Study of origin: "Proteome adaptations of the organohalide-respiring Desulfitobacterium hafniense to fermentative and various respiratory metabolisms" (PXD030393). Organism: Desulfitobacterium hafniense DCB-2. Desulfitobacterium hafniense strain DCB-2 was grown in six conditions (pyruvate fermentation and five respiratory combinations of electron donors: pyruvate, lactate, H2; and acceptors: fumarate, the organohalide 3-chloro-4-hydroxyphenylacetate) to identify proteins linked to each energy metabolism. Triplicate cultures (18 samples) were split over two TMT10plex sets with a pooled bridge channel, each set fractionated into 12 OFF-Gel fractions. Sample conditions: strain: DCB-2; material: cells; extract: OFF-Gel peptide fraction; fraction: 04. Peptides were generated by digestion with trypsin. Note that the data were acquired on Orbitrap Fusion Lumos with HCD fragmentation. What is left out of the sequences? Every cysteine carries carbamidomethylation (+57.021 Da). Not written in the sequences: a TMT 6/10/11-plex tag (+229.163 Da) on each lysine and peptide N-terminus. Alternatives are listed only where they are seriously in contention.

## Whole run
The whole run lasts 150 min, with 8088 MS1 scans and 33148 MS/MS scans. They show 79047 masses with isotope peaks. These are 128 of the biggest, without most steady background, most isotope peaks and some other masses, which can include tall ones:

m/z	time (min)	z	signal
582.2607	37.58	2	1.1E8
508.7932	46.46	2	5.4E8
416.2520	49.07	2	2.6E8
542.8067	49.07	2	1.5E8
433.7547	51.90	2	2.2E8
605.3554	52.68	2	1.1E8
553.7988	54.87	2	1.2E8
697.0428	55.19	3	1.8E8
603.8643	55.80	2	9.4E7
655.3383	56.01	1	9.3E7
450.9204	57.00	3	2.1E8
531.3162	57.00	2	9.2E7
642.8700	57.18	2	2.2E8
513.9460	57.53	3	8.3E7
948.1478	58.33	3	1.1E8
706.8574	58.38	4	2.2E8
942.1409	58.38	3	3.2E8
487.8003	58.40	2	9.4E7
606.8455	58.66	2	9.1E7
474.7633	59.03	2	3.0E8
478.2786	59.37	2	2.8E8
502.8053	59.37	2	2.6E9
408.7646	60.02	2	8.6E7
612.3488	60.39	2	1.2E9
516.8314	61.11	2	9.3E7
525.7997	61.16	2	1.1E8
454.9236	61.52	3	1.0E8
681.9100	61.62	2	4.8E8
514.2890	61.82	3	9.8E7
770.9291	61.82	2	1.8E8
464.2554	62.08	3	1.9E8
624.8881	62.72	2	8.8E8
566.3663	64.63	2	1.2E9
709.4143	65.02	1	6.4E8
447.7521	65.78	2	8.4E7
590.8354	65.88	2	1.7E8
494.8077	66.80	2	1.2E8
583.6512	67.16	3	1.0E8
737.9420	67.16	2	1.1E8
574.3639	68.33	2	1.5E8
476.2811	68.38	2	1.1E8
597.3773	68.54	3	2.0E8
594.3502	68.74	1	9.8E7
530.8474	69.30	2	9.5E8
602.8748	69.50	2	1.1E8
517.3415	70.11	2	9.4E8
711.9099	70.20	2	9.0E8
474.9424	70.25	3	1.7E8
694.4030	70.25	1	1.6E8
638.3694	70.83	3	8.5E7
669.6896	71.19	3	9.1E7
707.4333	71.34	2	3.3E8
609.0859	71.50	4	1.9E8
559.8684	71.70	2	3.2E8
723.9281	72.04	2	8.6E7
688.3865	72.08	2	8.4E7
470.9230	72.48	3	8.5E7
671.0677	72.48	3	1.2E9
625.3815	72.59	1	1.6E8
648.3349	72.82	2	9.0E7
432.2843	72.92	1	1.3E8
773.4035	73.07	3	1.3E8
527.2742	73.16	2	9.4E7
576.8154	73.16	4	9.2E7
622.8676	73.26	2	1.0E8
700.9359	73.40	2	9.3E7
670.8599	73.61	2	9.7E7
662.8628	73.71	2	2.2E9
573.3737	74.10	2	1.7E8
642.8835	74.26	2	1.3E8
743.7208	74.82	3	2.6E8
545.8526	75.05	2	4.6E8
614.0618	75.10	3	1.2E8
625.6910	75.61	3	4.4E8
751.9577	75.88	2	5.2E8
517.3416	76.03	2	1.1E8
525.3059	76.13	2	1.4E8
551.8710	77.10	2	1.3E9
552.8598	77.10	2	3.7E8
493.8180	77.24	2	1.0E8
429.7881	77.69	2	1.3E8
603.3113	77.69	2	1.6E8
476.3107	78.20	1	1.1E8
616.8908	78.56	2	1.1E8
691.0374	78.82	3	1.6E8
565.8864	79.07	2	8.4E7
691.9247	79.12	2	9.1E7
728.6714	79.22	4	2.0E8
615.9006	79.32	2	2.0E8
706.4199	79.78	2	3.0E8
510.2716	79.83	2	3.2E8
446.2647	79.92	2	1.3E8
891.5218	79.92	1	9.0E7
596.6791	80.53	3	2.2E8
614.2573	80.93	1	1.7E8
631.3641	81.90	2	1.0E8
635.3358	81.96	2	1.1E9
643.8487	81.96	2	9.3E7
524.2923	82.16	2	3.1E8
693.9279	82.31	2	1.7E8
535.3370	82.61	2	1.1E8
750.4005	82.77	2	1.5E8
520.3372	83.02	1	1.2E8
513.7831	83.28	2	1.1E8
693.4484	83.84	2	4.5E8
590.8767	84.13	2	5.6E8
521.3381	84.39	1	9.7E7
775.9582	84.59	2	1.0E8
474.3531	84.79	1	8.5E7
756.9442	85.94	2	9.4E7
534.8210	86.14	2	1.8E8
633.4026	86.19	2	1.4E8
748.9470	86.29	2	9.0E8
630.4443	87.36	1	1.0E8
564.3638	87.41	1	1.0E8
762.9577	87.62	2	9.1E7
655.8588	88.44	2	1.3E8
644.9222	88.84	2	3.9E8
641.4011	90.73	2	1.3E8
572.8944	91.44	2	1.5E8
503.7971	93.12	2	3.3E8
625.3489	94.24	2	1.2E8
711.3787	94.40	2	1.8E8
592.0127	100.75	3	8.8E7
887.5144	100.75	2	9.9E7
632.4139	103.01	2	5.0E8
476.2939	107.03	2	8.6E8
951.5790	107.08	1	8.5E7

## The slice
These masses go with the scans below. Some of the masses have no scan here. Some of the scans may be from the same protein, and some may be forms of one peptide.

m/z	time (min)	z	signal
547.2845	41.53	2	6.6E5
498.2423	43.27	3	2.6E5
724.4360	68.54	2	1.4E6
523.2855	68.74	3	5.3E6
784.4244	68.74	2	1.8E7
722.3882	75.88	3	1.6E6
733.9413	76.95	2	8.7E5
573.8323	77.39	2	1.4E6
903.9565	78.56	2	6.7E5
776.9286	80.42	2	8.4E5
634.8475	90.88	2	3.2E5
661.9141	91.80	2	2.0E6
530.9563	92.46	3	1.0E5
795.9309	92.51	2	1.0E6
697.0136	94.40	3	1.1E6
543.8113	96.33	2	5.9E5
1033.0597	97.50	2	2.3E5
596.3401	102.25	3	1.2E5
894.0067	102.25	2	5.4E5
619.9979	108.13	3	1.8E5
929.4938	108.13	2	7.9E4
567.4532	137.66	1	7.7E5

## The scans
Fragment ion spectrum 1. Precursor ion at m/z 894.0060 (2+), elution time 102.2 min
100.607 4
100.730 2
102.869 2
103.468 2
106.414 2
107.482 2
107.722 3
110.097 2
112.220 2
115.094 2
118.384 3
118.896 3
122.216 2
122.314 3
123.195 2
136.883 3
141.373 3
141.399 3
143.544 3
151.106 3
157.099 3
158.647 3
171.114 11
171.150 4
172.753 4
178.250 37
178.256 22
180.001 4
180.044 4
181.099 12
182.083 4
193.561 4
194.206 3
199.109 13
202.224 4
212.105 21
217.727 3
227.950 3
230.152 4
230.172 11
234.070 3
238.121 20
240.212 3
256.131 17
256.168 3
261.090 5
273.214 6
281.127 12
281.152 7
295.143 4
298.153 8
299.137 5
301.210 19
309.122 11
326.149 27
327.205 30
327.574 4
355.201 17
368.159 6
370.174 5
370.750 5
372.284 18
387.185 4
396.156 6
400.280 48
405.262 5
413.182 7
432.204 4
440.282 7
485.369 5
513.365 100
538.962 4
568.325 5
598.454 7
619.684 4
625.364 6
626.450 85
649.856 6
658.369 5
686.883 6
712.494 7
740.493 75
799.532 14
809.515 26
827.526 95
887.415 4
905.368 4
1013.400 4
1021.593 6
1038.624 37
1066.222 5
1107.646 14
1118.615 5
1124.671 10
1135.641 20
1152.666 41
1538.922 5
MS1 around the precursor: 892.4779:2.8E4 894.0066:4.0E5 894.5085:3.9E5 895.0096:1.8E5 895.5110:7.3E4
Interpretation: AVLINSPNNPTGVVY
Probability correct: 99%
Source protein: Aminotransferase (Dhaf_2311, B8FTA8)
Peak assignments: {"157.099": "internal-GV", "171.114": "internal-PT-CO", "181.099": "internal-PT-H2O", "182.083": "y1", "199.109": "internal-PT", "212.105": "internal-PN", "230.172": "intact tag", "238.121": "internal-PTG-H2O", "256.131": "internal-PTG", "256.168": "internal-GVV", "273.214": "a1", "281.127": "internal-NSP-H2O", "281.152": "y2", "299.137": "internal-NSP", "301.210": "b1", "326.149": "internal-PNN", "355.201": "internal-PTGV", "370.174": "internal-NPTG", "372.284": "a2", "400.280": "b2", "413.182": "internal-NSPN", "485.369": "a3", "513.365": "b3", "598.454": "a4", "626.450": "b4", "712.494": "a5", "740.493": "b5", "799.532": "a6", "809.515": "b6-H2O", "827.526": "b6", "1021.593": "b8-NH3", "1038.624": "b8", "1124.671": "a9", "1135.641": "b9-NH3", "1152.666": "b9"}

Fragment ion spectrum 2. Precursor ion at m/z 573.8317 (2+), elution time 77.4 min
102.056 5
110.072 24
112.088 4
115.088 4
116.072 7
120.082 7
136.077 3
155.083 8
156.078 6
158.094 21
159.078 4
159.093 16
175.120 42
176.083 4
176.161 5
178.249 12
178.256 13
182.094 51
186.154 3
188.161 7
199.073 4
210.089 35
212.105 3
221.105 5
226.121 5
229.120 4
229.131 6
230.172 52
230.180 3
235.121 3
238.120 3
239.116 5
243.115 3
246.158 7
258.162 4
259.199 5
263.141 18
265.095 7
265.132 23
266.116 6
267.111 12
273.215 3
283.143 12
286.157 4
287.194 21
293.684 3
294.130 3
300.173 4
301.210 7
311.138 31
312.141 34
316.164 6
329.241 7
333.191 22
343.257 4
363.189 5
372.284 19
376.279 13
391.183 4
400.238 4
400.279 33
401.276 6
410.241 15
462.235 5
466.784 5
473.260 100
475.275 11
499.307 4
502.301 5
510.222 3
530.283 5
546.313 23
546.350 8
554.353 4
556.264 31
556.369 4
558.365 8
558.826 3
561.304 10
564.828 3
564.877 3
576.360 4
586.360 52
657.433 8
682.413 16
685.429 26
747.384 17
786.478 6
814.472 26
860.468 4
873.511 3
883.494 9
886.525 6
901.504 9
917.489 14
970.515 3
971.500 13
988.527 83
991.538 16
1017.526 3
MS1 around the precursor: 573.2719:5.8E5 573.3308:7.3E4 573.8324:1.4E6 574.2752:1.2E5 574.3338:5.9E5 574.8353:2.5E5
Interpretation: GIWVESAR
Probability correct: 99%
Source protein: Nitrilase/cyanide hydratase and apolipoprotein N-acyltransferase (Dhaf_0304, B8G0V2)
Peak assignments: {"102.056": "imm E", "112.088": "imm R-NH3", "158.094": "y1-NH3", "159.093": "imm W", "175.120": "y1", "229.131": "y2-NH3", "230.172": "intact tag", "246.158": "y2", "259.199": "a1", "287.194": "b1", "316.164": "y3-NH3", "333.191": "y3", "372.284": "a2", "400.279": "b2", "462.235": "y4", "558.365": "a3", "561.304": "y5", "564.828": "precursor-H2O 2+", "586.360": "b3", "657.433": "a4", "685.429": "b4", "747.384": "y6", "786.478": "a5", "814.472": "b5", "860.468": "y7", "873.511": "a6", "883.494": "b6-H2O", "901.504": "b6"}

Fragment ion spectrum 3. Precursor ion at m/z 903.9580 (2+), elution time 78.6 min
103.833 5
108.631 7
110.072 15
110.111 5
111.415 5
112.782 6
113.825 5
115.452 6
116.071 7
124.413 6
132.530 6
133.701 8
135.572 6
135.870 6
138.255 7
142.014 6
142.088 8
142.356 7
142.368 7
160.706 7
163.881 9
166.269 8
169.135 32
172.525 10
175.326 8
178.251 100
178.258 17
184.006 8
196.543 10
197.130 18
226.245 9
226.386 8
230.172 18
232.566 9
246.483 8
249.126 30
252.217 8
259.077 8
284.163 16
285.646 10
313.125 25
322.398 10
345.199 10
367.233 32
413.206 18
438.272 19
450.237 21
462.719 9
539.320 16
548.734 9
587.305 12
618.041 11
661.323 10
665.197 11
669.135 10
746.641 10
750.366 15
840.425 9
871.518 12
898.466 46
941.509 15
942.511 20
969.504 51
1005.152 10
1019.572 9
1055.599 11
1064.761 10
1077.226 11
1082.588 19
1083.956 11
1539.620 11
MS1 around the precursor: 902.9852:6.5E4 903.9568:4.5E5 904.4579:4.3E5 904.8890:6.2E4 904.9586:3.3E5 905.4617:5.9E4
Interpretation: HATGTSNAIPVSEM(+15.99)F
Probability correct: 99%
Source protein: ABC transporter substrate-binding protein (Dhaf_1947, B8FR72)
Peak assignments: {"110.072": "imm H", "230.172": "intact tag", "249.126": "y2-CH4SO", "284.163": "internal-PVS", "313.125": "y2", "367.233": "b1", "413.206": "internal-PVSE", "438.272": "b2", "539.320": "b3", "661.323": "y6-CH4SO", "898.466": "b7", "941.509": "a8", "969.504": "b8", "1082.588": "b9"}

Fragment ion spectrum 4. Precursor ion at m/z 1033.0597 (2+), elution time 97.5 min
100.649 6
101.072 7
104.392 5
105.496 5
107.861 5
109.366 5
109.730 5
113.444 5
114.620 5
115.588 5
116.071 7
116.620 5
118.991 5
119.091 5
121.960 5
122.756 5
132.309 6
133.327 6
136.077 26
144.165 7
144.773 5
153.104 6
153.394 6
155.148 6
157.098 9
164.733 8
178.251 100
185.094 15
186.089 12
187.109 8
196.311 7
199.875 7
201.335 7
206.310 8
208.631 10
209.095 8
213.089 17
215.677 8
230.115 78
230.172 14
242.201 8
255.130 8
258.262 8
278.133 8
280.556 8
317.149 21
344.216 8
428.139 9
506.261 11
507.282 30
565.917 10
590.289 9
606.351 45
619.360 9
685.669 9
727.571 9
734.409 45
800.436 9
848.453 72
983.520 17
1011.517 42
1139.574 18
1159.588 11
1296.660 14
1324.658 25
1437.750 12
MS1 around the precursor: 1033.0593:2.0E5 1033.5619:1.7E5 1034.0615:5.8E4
Interpretation: NYVQNYQGQLIVVSPN
Probability correct: 99%
Source protein: Aminotransferase (Dhaf_2311, B8FTA8)
Peak assignments: {"101.072": "imm Q", "136.077": "imm Y", "157.098": "internal-SP-CO", "185.094": "internal-SP", "186.089": "internal-QG", "187.109": "internal-VS", "213.089": "y2-NH3", "230.115": "y2", "230.172": "intact tag", "317.149": "y3", "344.216": "b1", "507.282": "b2", "606.351": "b3", "734.409": "b4", "848.453": "b5", "983.520": "a6", "1011.517": "b6", "1139.574": "b7", "1296.660": "a9", "1324.658": "b9", "1437.750": "b10"}

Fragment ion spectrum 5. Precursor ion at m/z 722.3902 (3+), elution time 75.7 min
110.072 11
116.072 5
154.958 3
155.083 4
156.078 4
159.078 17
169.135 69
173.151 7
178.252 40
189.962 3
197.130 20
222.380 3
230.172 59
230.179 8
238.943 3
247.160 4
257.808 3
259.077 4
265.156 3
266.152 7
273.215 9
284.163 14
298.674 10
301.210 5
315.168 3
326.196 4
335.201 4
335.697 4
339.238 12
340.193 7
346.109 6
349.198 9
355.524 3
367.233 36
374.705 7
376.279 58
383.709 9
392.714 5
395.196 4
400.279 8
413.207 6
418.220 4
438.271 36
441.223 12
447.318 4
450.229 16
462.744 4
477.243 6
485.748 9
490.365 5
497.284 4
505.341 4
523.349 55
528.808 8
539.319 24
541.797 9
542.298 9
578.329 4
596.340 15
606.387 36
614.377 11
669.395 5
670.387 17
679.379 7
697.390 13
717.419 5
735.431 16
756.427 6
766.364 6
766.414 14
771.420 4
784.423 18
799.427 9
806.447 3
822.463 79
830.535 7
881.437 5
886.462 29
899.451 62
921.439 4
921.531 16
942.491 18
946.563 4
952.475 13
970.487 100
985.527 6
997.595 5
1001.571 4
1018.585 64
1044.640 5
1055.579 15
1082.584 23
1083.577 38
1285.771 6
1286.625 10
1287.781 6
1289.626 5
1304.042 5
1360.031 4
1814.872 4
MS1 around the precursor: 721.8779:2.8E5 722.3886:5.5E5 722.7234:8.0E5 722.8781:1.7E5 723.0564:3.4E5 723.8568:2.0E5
Compared with scan 3, the neutral mass is about 358.25 Da heavier. Shared peaks include that scan's b1, b2 and b3.
Interpretation: HATGTSN(+0.98)AIPVSEM(+15.99)FK
Probability correct: 99%
Source protein: ABC transporter substrate-binding protein (Dhaf_1947, B8FR72)
Peak assignments: {"110.072": "imm H", "159.078": "internal-TG", "169.135": "internal-PV-CO", "197.130": "internal-PV", "230.172": "intact tag", "266.152": "internal-PVS-H2O", "284.163": "internal-PVS", "298.674": "b4 2+", "335.697": "y3 2+", "339.238": "a1", "340.193": "b5-H2O 2+", "349.198": "b5 2+", "367.233": "b1", "376.279": "y1", "383.709": "b6-H2O 2+", "392.714": "b6 2+", "413.207": "internal-PVSE", "438.271": "b2", "441.223": "b7-H2O 2+", "450.229": "b7 2+", "485.748": "b8 2+", "505.341": "y2-H2O", "523.349": "y2", "539.319": "b3", "541.797": "y7 2+", "542.298": "y7 2+ isotope", "578.329": "b4-H2O", "596.340": "b4", "606.387": "y3-CH4SO", "669.395": "a5", "670.387": "y3", "679.379": "b5-H2O", "697.390": "b5", "735.431": "y4-CH4SO", "756.427": "a6", "766.414": "b6-H2O", "784.423": "b6", "799.427": "y4", "822.463": "y5-CH4SO", "881.437": "b7-H2O", "886.462": "y5", "899.451": "b7", "921.531": "y6-CH4SO", "942.491": "a8", "952.475": "b8-H2O", "970.487": "b8", "985.527": "y6", "1018.585": "y7-CH4SO", "1055.579": "a9", "1082.584": "y7", "1083.577": "b9"}

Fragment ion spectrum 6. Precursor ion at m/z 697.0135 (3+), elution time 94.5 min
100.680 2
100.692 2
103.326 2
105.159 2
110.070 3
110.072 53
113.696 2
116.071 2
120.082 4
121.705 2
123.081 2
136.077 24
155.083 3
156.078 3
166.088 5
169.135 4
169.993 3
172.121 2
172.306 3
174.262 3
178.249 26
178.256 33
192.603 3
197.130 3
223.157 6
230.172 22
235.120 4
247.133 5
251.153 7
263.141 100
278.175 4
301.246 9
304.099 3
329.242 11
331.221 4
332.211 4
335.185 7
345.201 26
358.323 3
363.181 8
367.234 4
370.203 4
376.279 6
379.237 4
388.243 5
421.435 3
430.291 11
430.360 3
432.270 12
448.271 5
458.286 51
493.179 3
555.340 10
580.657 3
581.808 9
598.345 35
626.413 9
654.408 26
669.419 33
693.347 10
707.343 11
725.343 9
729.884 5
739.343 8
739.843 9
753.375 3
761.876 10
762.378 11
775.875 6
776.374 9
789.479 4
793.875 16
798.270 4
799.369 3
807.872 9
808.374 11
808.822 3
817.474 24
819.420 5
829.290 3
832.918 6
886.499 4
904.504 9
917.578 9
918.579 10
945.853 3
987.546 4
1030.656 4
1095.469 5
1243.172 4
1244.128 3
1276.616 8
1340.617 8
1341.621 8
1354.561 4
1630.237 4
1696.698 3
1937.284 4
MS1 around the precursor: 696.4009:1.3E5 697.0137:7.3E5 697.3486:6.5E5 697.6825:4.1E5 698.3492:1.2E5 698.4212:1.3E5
Interpretation: DIPVYSM(+15.99)CEHHLVPF
Probability correct: 98%
Source protein: GTP cyclohydrolase 1 (folE, B8FYT0)
Peak assignments: {"110.072": "imm H", "120.082": "imm F", "136.077": "imm Y", "166.088": "y1", "169.135": "internal-PV-CO", "197.130": "internal-PV", "223.157": "internal-HL-CO", "230.172": "intact tag", "251.153": "internal-HL", "263.141": "y2", "345.201": "b1", "430.291": "a2", "458.286": "b2", "555.340": "b3", "626.413": "a4", "654.408": "b4", "739.343": "b10 2+", "739.843": "b10 2+ isotope", "789.479": "a5", "807.872": "b11 2+", "808.374": "b11 2+ isotope", "817.474": "b5", "886.499": "b6-H2O", "904.504": "b6", "987.546": "b7-CH4SO", "1276.616": "b9-CH4SO", "1340.617": "b9", "1341.621": "b9 isotope"}

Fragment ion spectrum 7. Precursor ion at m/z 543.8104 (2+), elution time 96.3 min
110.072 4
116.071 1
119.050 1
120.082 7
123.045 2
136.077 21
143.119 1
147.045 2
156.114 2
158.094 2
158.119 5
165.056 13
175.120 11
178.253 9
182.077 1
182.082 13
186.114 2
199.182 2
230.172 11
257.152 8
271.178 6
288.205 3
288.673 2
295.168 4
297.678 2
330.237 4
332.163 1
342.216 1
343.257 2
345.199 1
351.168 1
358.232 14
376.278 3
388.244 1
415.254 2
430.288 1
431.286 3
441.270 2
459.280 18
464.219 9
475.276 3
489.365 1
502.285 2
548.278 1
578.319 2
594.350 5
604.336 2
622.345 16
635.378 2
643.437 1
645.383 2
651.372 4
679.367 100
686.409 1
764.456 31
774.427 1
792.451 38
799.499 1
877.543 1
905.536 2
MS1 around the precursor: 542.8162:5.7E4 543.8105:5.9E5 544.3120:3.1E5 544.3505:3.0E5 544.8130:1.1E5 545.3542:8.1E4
Interpretation: QTYGLIY
Probability correct: 99%
Source protein: ABC transporter substrate-binding protein (Dhaf_1947, B8FR72)
Peak assignments: {"136.077": "imm Y", "182.082": "y1", "230.172": "intact tag", "295.168": "y2", "330.237": "a1", "358.232": "b1", "431.286": "a2", "441.270": "b2-H2O", "459.280": "b2", "594.350": "a3", "604.336": "b3-H2O", "622.345": "b3", "651.372": "a4", "679.367": "b4", "764.456": "a5", "792.451": "b5", "877.543": "a6", "905.536": "b6"}

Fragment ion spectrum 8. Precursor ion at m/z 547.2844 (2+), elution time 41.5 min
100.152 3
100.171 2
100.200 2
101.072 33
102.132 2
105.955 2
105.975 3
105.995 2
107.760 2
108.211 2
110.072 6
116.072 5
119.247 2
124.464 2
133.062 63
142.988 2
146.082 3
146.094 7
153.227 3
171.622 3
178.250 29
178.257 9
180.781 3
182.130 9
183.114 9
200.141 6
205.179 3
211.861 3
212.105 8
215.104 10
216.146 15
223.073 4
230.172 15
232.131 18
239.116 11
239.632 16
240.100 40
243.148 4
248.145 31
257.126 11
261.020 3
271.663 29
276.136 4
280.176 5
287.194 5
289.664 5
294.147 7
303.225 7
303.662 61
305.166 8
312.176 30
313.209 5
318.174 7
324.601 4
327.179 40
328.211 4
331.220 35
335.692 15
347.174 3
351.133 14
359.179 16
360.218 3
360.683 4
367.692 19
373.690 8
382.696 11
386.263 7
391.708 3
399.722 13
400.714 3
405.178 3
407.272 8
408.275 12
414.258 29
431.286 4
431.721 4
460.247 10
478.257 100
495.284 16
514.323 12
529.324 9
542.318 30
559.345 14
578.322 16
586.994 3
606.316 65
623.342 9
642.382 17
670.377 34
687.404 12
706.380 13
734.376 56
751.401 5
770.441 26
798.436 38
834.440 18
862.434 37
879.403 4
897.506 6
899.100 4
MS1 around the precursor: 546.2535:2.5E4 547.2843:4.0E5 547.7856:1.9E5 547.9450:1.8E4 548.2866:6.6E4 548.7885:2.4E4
Interpretation: TM(+15.99)QQQVN
Probability correct: 99%
Source protein: Aminotransferase (Dhaf_2311, B8FTA8)
Peak assignments: {"101.072": "imm Q", "133.062": "y1", "215.104": "y2-NH3", "230.172": "intact tag", "232.131": "y2", "303.225": "a1", "331.220": "b1", "414.258": "b2-CH4SO", "460.247": "b2-H2O", "478.257": "b2", "542.318": "b3-CH4SO", "578.322": "a3", "606.316": "b3", "670.377": "b4-CH4SO", "706.380": "a4", "734.376": "b4", "798.436": "b5-CH4SO", "834.440": "a5", "862.434": "b5", "897.506": "b6-CH4SO"}

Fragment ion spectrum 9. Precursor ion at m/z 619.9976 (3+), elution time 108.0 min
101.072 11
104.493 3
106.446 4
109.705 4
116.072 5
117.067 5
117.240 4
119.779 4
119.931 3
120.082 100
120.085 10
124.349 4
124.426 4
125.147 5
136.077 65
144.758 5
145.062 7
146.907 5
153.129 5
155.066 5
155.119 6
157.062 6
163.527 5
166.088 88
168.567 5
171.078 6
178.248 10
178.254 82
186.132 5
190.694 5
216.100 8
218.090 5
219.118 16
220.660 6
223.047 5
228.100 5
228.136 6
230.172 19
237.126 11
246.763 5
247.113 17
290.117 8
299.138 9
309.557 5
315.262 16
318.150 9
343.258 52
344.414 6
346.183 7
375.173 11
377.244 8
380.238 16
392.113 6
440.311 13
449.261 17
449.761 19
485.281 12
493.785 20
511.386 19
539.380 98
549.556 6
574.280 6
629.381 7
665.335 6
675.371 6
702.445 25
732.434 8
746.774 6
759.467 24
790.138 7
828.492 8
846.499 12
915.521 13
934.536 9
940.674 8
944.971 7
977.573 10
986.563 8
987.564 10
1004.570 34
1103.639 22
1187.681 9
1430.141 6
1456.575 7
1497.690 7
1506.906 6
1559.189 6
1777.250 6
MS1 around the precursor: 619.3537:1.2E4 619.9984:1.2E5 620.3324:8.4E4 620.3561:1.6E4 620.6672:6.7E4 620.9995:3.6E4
Interpretation: LPVYGSSAVM(+15.99)VQSGAF
Probability correct: 99%
Source protein: ABC transporter substrate-binding protein (Dhaf_1947, B8FR72)
Peak assignments: {"101.072": "imm Q", "117.067": "internal-GS-CO", "120.082": "imm F", "136.077": "imm Y", "145.062": "internal-GS", "166.088": "y1", "216.100": "internal-QS", "219.118": "internal-VM(+15.99)-CO", "228.136": "internal-VQ", "230.172": "intact tag", "237.126": "y2", "247.113": "internal-VM(+15.99)", "315.262": "a1", "318.150": "internal-AVM(+15.99)", "343.258": "b1", "346.183": "internal-VM(+15.99)V", "375.173": "internal-M(+15.99)VQ", "440.311": "b2", "511.386": "a3", "539.380": "b3", "702.445": "b4", "759.467": "b5", "828.492": "b6-H2O", "846.499": "b6", "915.521": "b7-H2O", "986.563": "b8-H2O", "1004.570": "b8", "1103.639": "b9"}

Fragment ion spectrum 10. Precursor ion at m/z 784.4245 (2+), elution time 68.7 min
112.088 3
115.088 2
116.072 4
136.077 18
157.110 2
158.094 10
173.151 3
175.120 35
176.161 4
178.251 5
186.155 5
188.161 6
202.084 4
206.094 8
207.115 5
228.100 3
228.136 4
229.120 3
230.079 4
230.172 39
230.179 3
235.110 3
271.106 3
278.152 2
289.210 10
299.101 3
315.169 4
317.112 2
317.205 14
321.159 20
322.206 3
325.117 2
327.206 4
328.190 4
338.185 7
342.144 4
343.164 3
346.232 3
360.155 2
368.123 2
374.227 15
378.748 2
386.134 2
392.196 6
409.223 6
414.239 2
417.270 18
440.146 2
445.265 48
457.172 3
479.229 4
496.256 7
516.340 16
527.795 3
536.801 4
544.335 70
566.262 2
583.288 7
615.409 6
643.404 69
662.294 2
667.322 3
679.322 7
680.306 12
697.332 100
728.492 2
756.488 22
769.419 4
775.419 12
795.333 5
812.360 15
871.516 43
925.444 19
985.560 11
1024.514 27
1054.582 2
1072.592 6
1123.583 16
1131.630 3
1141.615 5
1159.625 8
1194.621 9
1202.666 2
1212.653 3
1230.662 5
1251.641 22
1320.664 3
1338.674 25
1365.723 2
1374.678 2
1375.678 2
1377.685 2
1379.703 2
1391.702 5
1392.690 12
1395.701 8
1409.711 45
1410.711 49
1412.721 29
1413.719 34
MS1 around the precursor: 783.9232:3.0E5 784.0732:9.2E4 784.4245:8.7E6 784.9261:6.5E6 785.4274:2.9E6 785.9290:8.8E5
Interpretation: SGAVVIDNSSAYR
Probability correct: 99%
Source protein: Aspartate-semialdehyde dehydrogenase (asd, B8FQZ0)
Peak assignments: {"112.088": "imm R-NH3", "136.077": "imm Y", "157.110": "y1-H2O", "158.094": "y1-NH3", "175.120": "y1", "202.084": "internal-NS", "207.115": "internal-AY-CO", "228.136": "internal-GAV", "229.120": "internal-ID", "230.079": "internal-DN", "230.172": "intact tag", "235.110": "internal-AY", "289.210": "a1", "299.101": "internal-DNS-H2O", "317.112": "internal-DNS", "317.205": "b1", "321.159": "y2-NH3", "327.206": "internal-GAVV", "328.190": "internal-VID", "338.185": "y2", "343.164": "internal-IDN", "346.232": "a2", "360.155": "internal-NSSA", "374.227": "b2", "392.196": "y3-NH3", "409.223": "y3", "417.270": "a3", "445.265": "b3", "479.229": "y4-NH3", "496.256": "y4", "516.340": "a4", "544.335": "b4", "566.262": "y5-NH3", "583.288": "y5", "615.409": "a5", "643.404": "b5", "679.322": "y6-H2O", "680.306": "y6-NH3", "697.332": "y6", "728.492": "a6", "756.488": "b6", "775.419": "precursor-H2O 2+", "795.333": "y7-NH3", "812.360": "y7", "871.516": "b7", "925.444": "y8", "985.560": "b8", "1024.514": "y9", "1054.582": "b9-H2O", "1072.592": "b9", "1123.583": "y10", "1131.630": "a10", "1141.615": "b10-H2O", "1159.625": "b10", "1194.621": "y11", "1202.666": "a11", "1212.653": "b11-H2O", "1230.662": "b11", "1251.641": "y12"}

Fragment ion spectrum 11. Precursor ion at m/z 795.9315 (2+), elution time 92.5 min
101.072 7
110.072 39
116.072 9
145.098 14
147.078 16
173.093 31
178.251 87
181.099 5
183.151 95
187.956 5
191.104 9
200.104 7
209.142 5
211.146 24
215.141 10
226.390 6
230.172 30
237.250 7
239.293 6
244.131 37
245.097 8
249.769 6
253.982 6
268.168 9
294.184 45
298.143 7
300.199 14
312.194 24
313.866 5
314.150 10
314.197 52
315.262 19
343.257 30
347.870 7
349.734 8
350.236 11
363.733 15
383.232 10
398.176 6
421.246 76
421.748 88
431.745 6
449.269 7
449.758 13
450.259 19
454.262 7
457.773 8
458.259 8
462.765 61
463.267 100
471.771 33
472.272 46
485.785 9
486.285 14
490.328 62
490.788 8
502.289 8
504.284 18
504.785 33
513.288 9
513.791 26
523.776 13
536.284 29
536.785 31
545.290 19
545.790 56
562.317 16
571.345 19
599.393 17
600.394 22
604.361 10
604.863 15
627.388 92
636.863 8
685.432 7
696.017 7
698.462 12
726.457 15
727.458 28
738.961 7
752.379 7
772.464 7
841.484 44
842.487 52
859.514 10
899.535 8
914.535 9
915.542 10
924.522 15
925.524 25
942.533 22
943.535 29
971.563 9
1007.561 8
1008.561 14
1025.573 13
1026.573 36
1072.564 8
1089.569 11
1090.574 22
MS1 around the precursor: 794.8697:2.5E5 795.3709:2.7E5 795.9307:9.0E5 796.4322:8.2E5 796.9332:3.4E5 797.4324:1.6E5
Interpretation: IFHVDTM(+15.99)PITAT
Probability correct: 99%
Source protein: Aspartate-semialdehyde dehydrogenase (asd, B8FQZ0)
Peak assignments: {"110.072": "imm H", "173.093": "y2-H2O", "191.104": "y2", "230.172": "intact tag", "294.184": "internal-PIT-H2O", "312.194": "internal-PIT", "315.262": "a1", "343.257": "b1", "383.232": "internal-PITA", "462.765": "b6-H2O 2+", "471.771": "b6 2+", "490.328": "b2", "502.289": "y5", "536.284": "b7-H2O 2+", "536.785": "b7-H2O 2+ isotope", "545.290": "b7 2+", "599.393": "a3", "627.388": "b3", "698.462": "a4", "726.457": "b4", "841.484": "b5", "914.535": "a6", "915.542": "a6 isotope", "924.522": "b6-H2O", "942.533": "b6", "1025.573": "b7-CH4SO", "1089.569": "b7"}

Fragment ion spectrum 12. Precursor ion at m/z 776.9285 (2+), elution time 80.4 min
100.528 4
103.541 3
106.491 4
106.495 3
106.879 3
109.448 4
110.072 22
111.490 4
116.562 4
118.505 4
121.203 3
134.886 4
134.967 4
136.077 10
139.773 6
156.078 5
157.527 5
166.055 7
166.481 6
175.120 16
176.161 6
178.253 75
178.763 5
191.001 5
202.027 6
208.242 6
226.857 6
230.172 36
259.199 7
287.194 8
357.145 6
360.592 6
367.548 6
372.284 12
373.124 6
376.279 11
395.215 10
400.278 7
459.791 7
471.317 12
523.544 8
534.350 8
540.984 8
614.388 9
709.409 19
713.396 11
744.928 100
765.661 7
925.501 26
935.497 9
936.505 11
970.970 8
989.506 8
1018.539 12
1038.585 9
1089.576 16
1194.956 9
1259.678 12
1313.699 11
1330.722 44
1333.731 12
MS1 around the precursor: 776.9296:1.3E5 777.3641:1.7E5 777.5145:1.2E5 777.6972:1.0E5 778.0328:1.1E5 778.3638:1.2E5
Interpretation: GLAM(+15.99)NGAEIIYR
Probability correct: 90%
Source protein: Nitrilase/cyanide hydratase and apolipoprotein N-acyltransferase (Dhaf_0304, B8G0V2)
Peak assignments: {"136.077": "imm Y", "175.120": "y1", "230.172": "intact tag", "259.199": "a1", "287.194": "b1", "372.284": "a2", "400.278": "b2", "471.317": "b3", "744.928": "precursor-CH4SO 2+", "925.501": "b8-CH4SO", "935.497": "y8", "936.505": "y8 isotope", "989.506": "b8", "1018.539": "y9-CH4SO", "1038.585": "b9-CH4SO", "1089.576": "y10-CH4SO"}

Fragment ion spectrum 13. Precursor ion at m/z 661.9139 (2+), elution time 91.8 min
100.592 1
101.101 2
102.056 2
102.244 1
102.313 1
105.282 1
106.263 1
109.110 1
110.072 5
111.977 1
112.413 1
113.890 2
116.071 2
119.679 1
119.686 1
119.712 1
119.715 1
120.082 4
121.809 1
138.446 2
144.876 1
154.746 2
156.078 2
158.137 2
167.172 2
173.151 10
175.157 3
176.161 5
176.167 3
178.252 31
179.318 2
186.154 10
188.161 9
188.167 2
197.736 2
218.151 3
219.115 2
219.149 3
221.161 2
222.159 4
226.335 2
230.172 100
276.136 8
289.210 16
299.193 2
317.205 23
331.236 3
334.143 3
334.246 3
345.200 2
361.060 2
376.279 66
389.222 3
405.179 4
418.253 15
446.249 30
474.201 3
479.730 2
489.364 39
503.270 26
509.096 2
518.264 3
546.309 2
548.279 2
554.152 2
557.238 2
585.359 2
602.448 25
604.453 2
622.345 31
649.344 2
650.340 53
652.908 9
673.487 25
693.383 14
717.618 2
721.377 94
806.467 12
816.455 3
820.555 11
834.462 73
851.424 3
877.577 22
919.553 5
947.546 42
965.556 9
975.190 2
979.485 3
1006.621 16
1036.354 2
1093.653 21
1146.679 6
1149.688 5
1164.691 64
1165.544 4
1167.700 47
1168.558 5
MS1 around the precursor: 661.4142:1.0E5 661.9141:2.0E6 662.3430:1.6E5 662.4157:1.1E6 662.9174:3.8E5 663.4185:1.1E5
Interpretation: SEGFALIK
Probability correct: 99%
Source protein: GTP cyclohydrolase 1 (folE, B8FYT0)
Peak assignments: {"102.056": "imm E", "120.082": "imm F", "219.115": "internal-FA", "230.172": "intact tag", "276.136": "internal-GFA", "289.210": "a1", "317.205": "b1", "334.143": "internal-EGF", "376.279": "y1", "389.222": "internal-GFAL", "405.179": "internal-EGFA", "418.253": "a2", "446.249": "b2", "489.364": "y2", "503.270": "b3", "602.448": "y3", "622.345": "a4", "650.340": "b4", "652.908": "precursor-H2O 2+", "673.487": "y4", "693.383": "a5", "721.377": "b5", "806.467": "a6", "816.455": "b6-H2O", "820.555": "y5", "834.462": "b6", "877.577": "y6", "919.553": "a7", "947.546": "b7", "1006.621": "y7"}

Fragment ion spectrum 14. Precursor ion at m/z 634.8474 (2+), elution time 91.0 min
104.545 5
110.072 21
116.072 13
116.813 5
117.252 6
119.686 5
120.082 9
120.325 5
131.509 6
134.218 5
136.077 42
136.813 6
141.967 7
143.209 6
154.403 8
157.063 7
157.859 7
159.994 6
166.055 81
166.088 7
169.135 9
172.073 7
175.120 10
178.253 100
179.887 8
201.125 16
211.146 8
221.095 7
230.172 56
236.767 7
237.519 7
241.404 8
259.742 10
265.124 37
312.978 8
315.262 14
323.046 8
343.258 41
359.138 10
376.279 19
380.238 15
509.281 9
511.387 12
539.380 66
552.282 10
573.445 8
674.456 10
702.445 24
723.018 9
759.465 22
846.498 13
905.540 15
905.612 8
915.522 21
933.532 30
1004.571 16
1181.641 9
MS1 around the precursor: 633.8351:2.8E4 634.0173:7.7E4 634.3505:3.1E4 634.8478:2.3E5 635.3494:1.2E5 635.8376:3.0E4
Relative to scan 9, this peptide measures about 589.29 Da lighter. The peaks in common include scan 9's b1, b3, b4, b5, b6 and b8.
Interpretation: LPVYGSSAVM(+15.99)
Probability correct: 99%
Source protein: ABC transporter substrate-binding protein (Dhaf_1947, B8FR72)
Peak assignments: {"136.077": "imm Y", "166.055": "y1", "201.125": "y2-CH4SO", "221.095": "internal-YG", "230.172": "intact tag", "265.124": "y2", "315.262": "a1", "343.258": "b1", "511.387": "a3", "539.380": "b3", "702.445": "b4", "759.465": "b5", "846.498": "b6", "905.540": "a7", "915.522": "b7-H2O", "933.532": "b7", "1004.571": "b8"}

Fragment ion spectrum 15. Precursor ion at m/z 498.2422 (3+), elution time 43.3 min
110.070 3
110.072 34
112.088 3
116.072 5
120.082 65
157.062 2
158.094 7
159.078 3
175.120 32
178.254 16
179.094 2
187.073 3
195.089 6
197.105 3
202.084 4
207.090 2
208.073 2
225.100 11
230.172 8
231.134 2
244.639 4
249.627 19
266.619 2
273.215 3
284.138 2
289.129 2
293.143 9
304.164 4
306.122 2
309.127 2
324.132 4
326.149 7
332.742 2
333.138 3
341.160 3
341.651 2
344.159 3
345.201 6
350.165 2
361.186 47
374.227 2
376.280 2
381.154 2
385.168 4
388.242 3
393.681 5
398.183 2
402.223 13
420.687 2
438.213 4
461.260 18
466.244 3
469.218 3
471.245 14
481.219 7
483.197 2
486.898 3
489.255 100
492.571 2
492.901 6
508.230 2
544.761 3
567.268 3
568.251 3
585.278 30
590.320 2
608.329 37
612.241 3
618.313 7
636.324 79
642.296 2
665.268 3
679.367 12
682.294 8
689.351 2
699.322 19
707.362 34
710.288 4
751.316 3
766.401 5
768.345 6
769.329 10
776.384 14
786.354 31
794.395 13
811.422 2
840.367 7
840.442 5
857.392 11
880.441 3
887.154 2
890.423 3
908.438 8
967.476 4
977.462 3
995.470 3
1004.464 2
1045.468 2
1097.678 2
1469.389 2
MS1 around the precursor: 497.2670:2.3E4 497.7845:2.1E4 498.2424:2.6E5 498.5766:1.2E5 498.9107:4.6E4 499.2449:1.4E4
Interpretation: DGSFASNSHGER
Probability correct: 99%
Source protein: Transcriptional regulator, XRE family (Dhaf_0945, B8FYC1)
Peak assignments: {"110.072": "imm H", "112.088": "imm R-NH3", "120.082": "imm F", "158.094": "y1-NH3", "159.078": "internal-AS", "175.120": "y1", "187.073": "internal-GE", "195.089": "internal-HG", "197.105": "internal-SH-CO", "202.084": "internal-SN", "207.090": "internal-SH-H2O", "225.100": "internal-SH", "230.172": "intact tag", "249.627": "y4 2+", "284.138": "y5-H2O 2+", "293.143": "y5 2+", "304.164": "y2", "306.122": "internal-HGE-H2O", "324.132": "internal-HGE", "341.160": "y6-H2O 2+", "341.651": "y6-NH3 2+", "344.159": "y3-NH3", "345.201": "b1", "350.165": "y6 2+", "361.186": "y3", "374.227": "a2", "385.168": "y7-NH3 2+", "393.681": "y7 2+", "402.223": "b2", "420.687": "y8-NH3 2+", "461.260": "a3", "471.245": "b3-H2O", "481.219": "y4-NH3", "489.255": "b3", "492.571": "precursor-NH3 3+", "567.268": "y5-H2O", "568.251": "y5-NH3", "585.278": "y5", "608.329": "a4", "618.313": "b4-H2O", "636.324": "b4", "679.367": "a5", "682.294": "y6-NH3", "689.351": "b5-H2O", "699.322": "y6", "707.362": "b5", "766.401": "a6", "768.345": "y7-H2O", "769.329": "y7-NH3", "776.384": "b6-H2O", "786.354": "y7", "794.395": "b6", "840.367": "y8-NH3", "857.392": "y8", "880.441": "a7", "890.423": "b7-H2O", "908.438": "b7", "967.476": "a8", "977.462": "b8-H2O", "995.470": "b8", "1004.464": "y9"}

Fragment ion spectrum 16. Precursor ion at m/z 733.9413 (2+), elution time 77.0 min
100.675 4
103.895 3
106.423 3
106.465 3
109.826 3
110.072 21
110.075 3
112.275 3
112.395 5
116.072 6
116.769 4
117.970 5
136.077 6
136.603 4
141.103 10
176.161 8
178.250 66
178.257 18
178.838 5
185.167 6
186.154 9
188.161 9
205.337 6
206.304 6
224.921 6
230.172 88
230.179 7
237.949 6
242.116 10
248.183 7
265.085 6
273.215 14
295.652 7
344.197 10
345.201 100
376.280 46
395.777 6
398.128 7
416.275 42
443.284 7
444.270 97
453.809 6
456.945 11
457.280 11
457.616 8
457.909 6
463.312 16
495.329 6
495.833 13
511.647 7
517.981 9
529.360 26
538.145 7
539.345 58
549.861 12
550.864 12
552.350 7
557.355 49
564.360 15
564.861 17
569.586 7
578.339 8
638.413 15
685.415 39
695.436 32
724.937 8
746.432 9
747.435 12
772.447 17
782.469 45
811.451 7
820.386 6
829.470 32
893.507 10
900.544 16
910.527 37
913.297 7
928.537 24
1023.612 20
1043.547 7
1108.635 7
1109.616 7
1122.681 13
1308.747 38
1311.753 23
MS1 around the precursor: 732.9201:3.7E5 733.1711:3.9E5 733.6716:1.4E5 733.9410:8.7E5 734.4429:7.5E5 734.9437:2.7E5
Interpretation: DVIQSGVYK
Probability correct: 99%
Source protein: histidine kinase (Dhaf_1339, B8G277)
Peak assignments: {"136.077": "imm Y", "230.172": "intact tag", "345.201": "b1", "376.280": "y1", "416.275": "a2", "444.270": "b2", "529.360": "a3", "539.345": "y2", "557.355": "b3", "638.413": "y3", "685.415": "b4", "695.436": "y4", "724.937": "precursor-H2O 2+", "772.447": "b5", "782.469": "y5", "811.451": "b6-H2O", "829.470": "b6", "893.507": "y6-NH3", "900.544": "a7", "910.527": "y6", "928.537": "b7", "1023.612": "y7", "1122.681": "y8"}

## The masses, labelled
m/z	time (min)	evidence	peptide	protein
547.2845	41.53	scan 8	TM(+15.99)QQQVN	Aminotransferase (B8FTA8)
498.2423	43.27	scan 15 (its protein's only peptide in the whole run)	DGSFASNSHGER	Transcriptional regulator, XRE family (B8FYC1) (rests on one peptide)
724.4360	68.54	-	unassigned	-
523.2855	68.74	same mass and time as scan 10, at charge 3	SGAVVIDNSSAYR	asd
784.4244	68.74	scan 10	SGAVVIDNSSAYR	asd
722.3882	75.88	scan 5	HATGTSN(+0.98)AIPVSEM(+15.99)FK	ABC transporter substrate-binding protein (B8FR72)
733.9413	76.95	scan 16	DVIQSGVYK	histidine kinase (B8G277)
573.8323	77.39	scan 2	GIWVESAR	Nitrilase/cyanide hydratase and apolipoprotein N-acyltransferase (B8G0V2)
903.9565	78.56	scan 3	HATGTSNAIPVSEM(+15.99)F	ABC transporter substrate-binding protein (B8FR72)
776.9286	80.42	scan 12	GLAM(+15.99)NGAEIIYR	Nitrilase/cyanide hydratase and apolipoprotein N-acyltransferase (B8G0V2)
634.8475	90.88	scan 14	LPVYGSSAVM(+15.99)	ABC transporter substrate-binding protein (B8FR72)
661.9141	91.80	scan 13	SEGFALIK	folE
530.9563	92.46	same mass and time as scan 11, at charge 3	IFHVDTM(+15.99)PITAT	asd
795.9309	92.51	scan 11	IFHVDTM(+15.99)PITAT	asd
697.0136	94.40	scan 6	DIPVYSM(+15.99)CEHHLVPF	folE
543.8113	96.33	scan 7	QTYGLIY	ABC transporter substrate-binding protein (B8FR72)
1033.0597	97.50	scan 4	NYVQNYQGQLIVVSPN	Aminotransferase (B8FTA8)
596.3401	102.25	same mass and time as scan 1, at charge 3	AVLINSPNNPTGVVY	Aminotransferase (B8FTA8)
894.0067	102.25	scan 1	AVLINSPNNPTGVVY	Aminotransferase (B8FTA8)
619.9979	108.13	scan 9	LPVYGSSAVM(+15.99)VQSGAF	ABC transporter substrate-binding protein (B8FR72)
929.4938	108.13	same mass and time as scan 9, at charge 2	LPVYGSSAVM(+15.99)VQSGAF	ABC transporter substrate-binding protein (B8FR72)
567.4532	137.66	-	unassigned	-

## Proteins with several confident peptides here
- Scans 1, 4 and 8: 3 peptides of Aminotransferase (Dhaf_2311, B8FTA8). These scans cover residues 5-11, 136-151 and 172-186 of its 398 residues.
- Scans 2 and 12: 2 peptides of Nitrilase/cyanide hydratase and apolipoprotein N-acyltransferase (Dhaf_0304, B8G0V2). These scans cover residues 190-201 and 346-353 of its 356 residues.
- Scans 3, 5, 7, 9 and 14: 5 peptides of ABC transporter substrate-binding protein (Dhaf_1947, B8FR72). These scans cover residues 141-156, 166-172 and 246-261 of its 327 residues.
- Scans 6 and 13: 2 peptides of GTP cyclohydrolase 1 (folE, B8FYT0). These scans cover residues 68-82 and 177-184 of its 185 residues.
- Scans 10 and 11: 2 peptides of Aspartate-semialdehyde dehydrogenase (asd, B8FQZ0). These scans cover residues 85-97 and 218-229 of its 329 residues.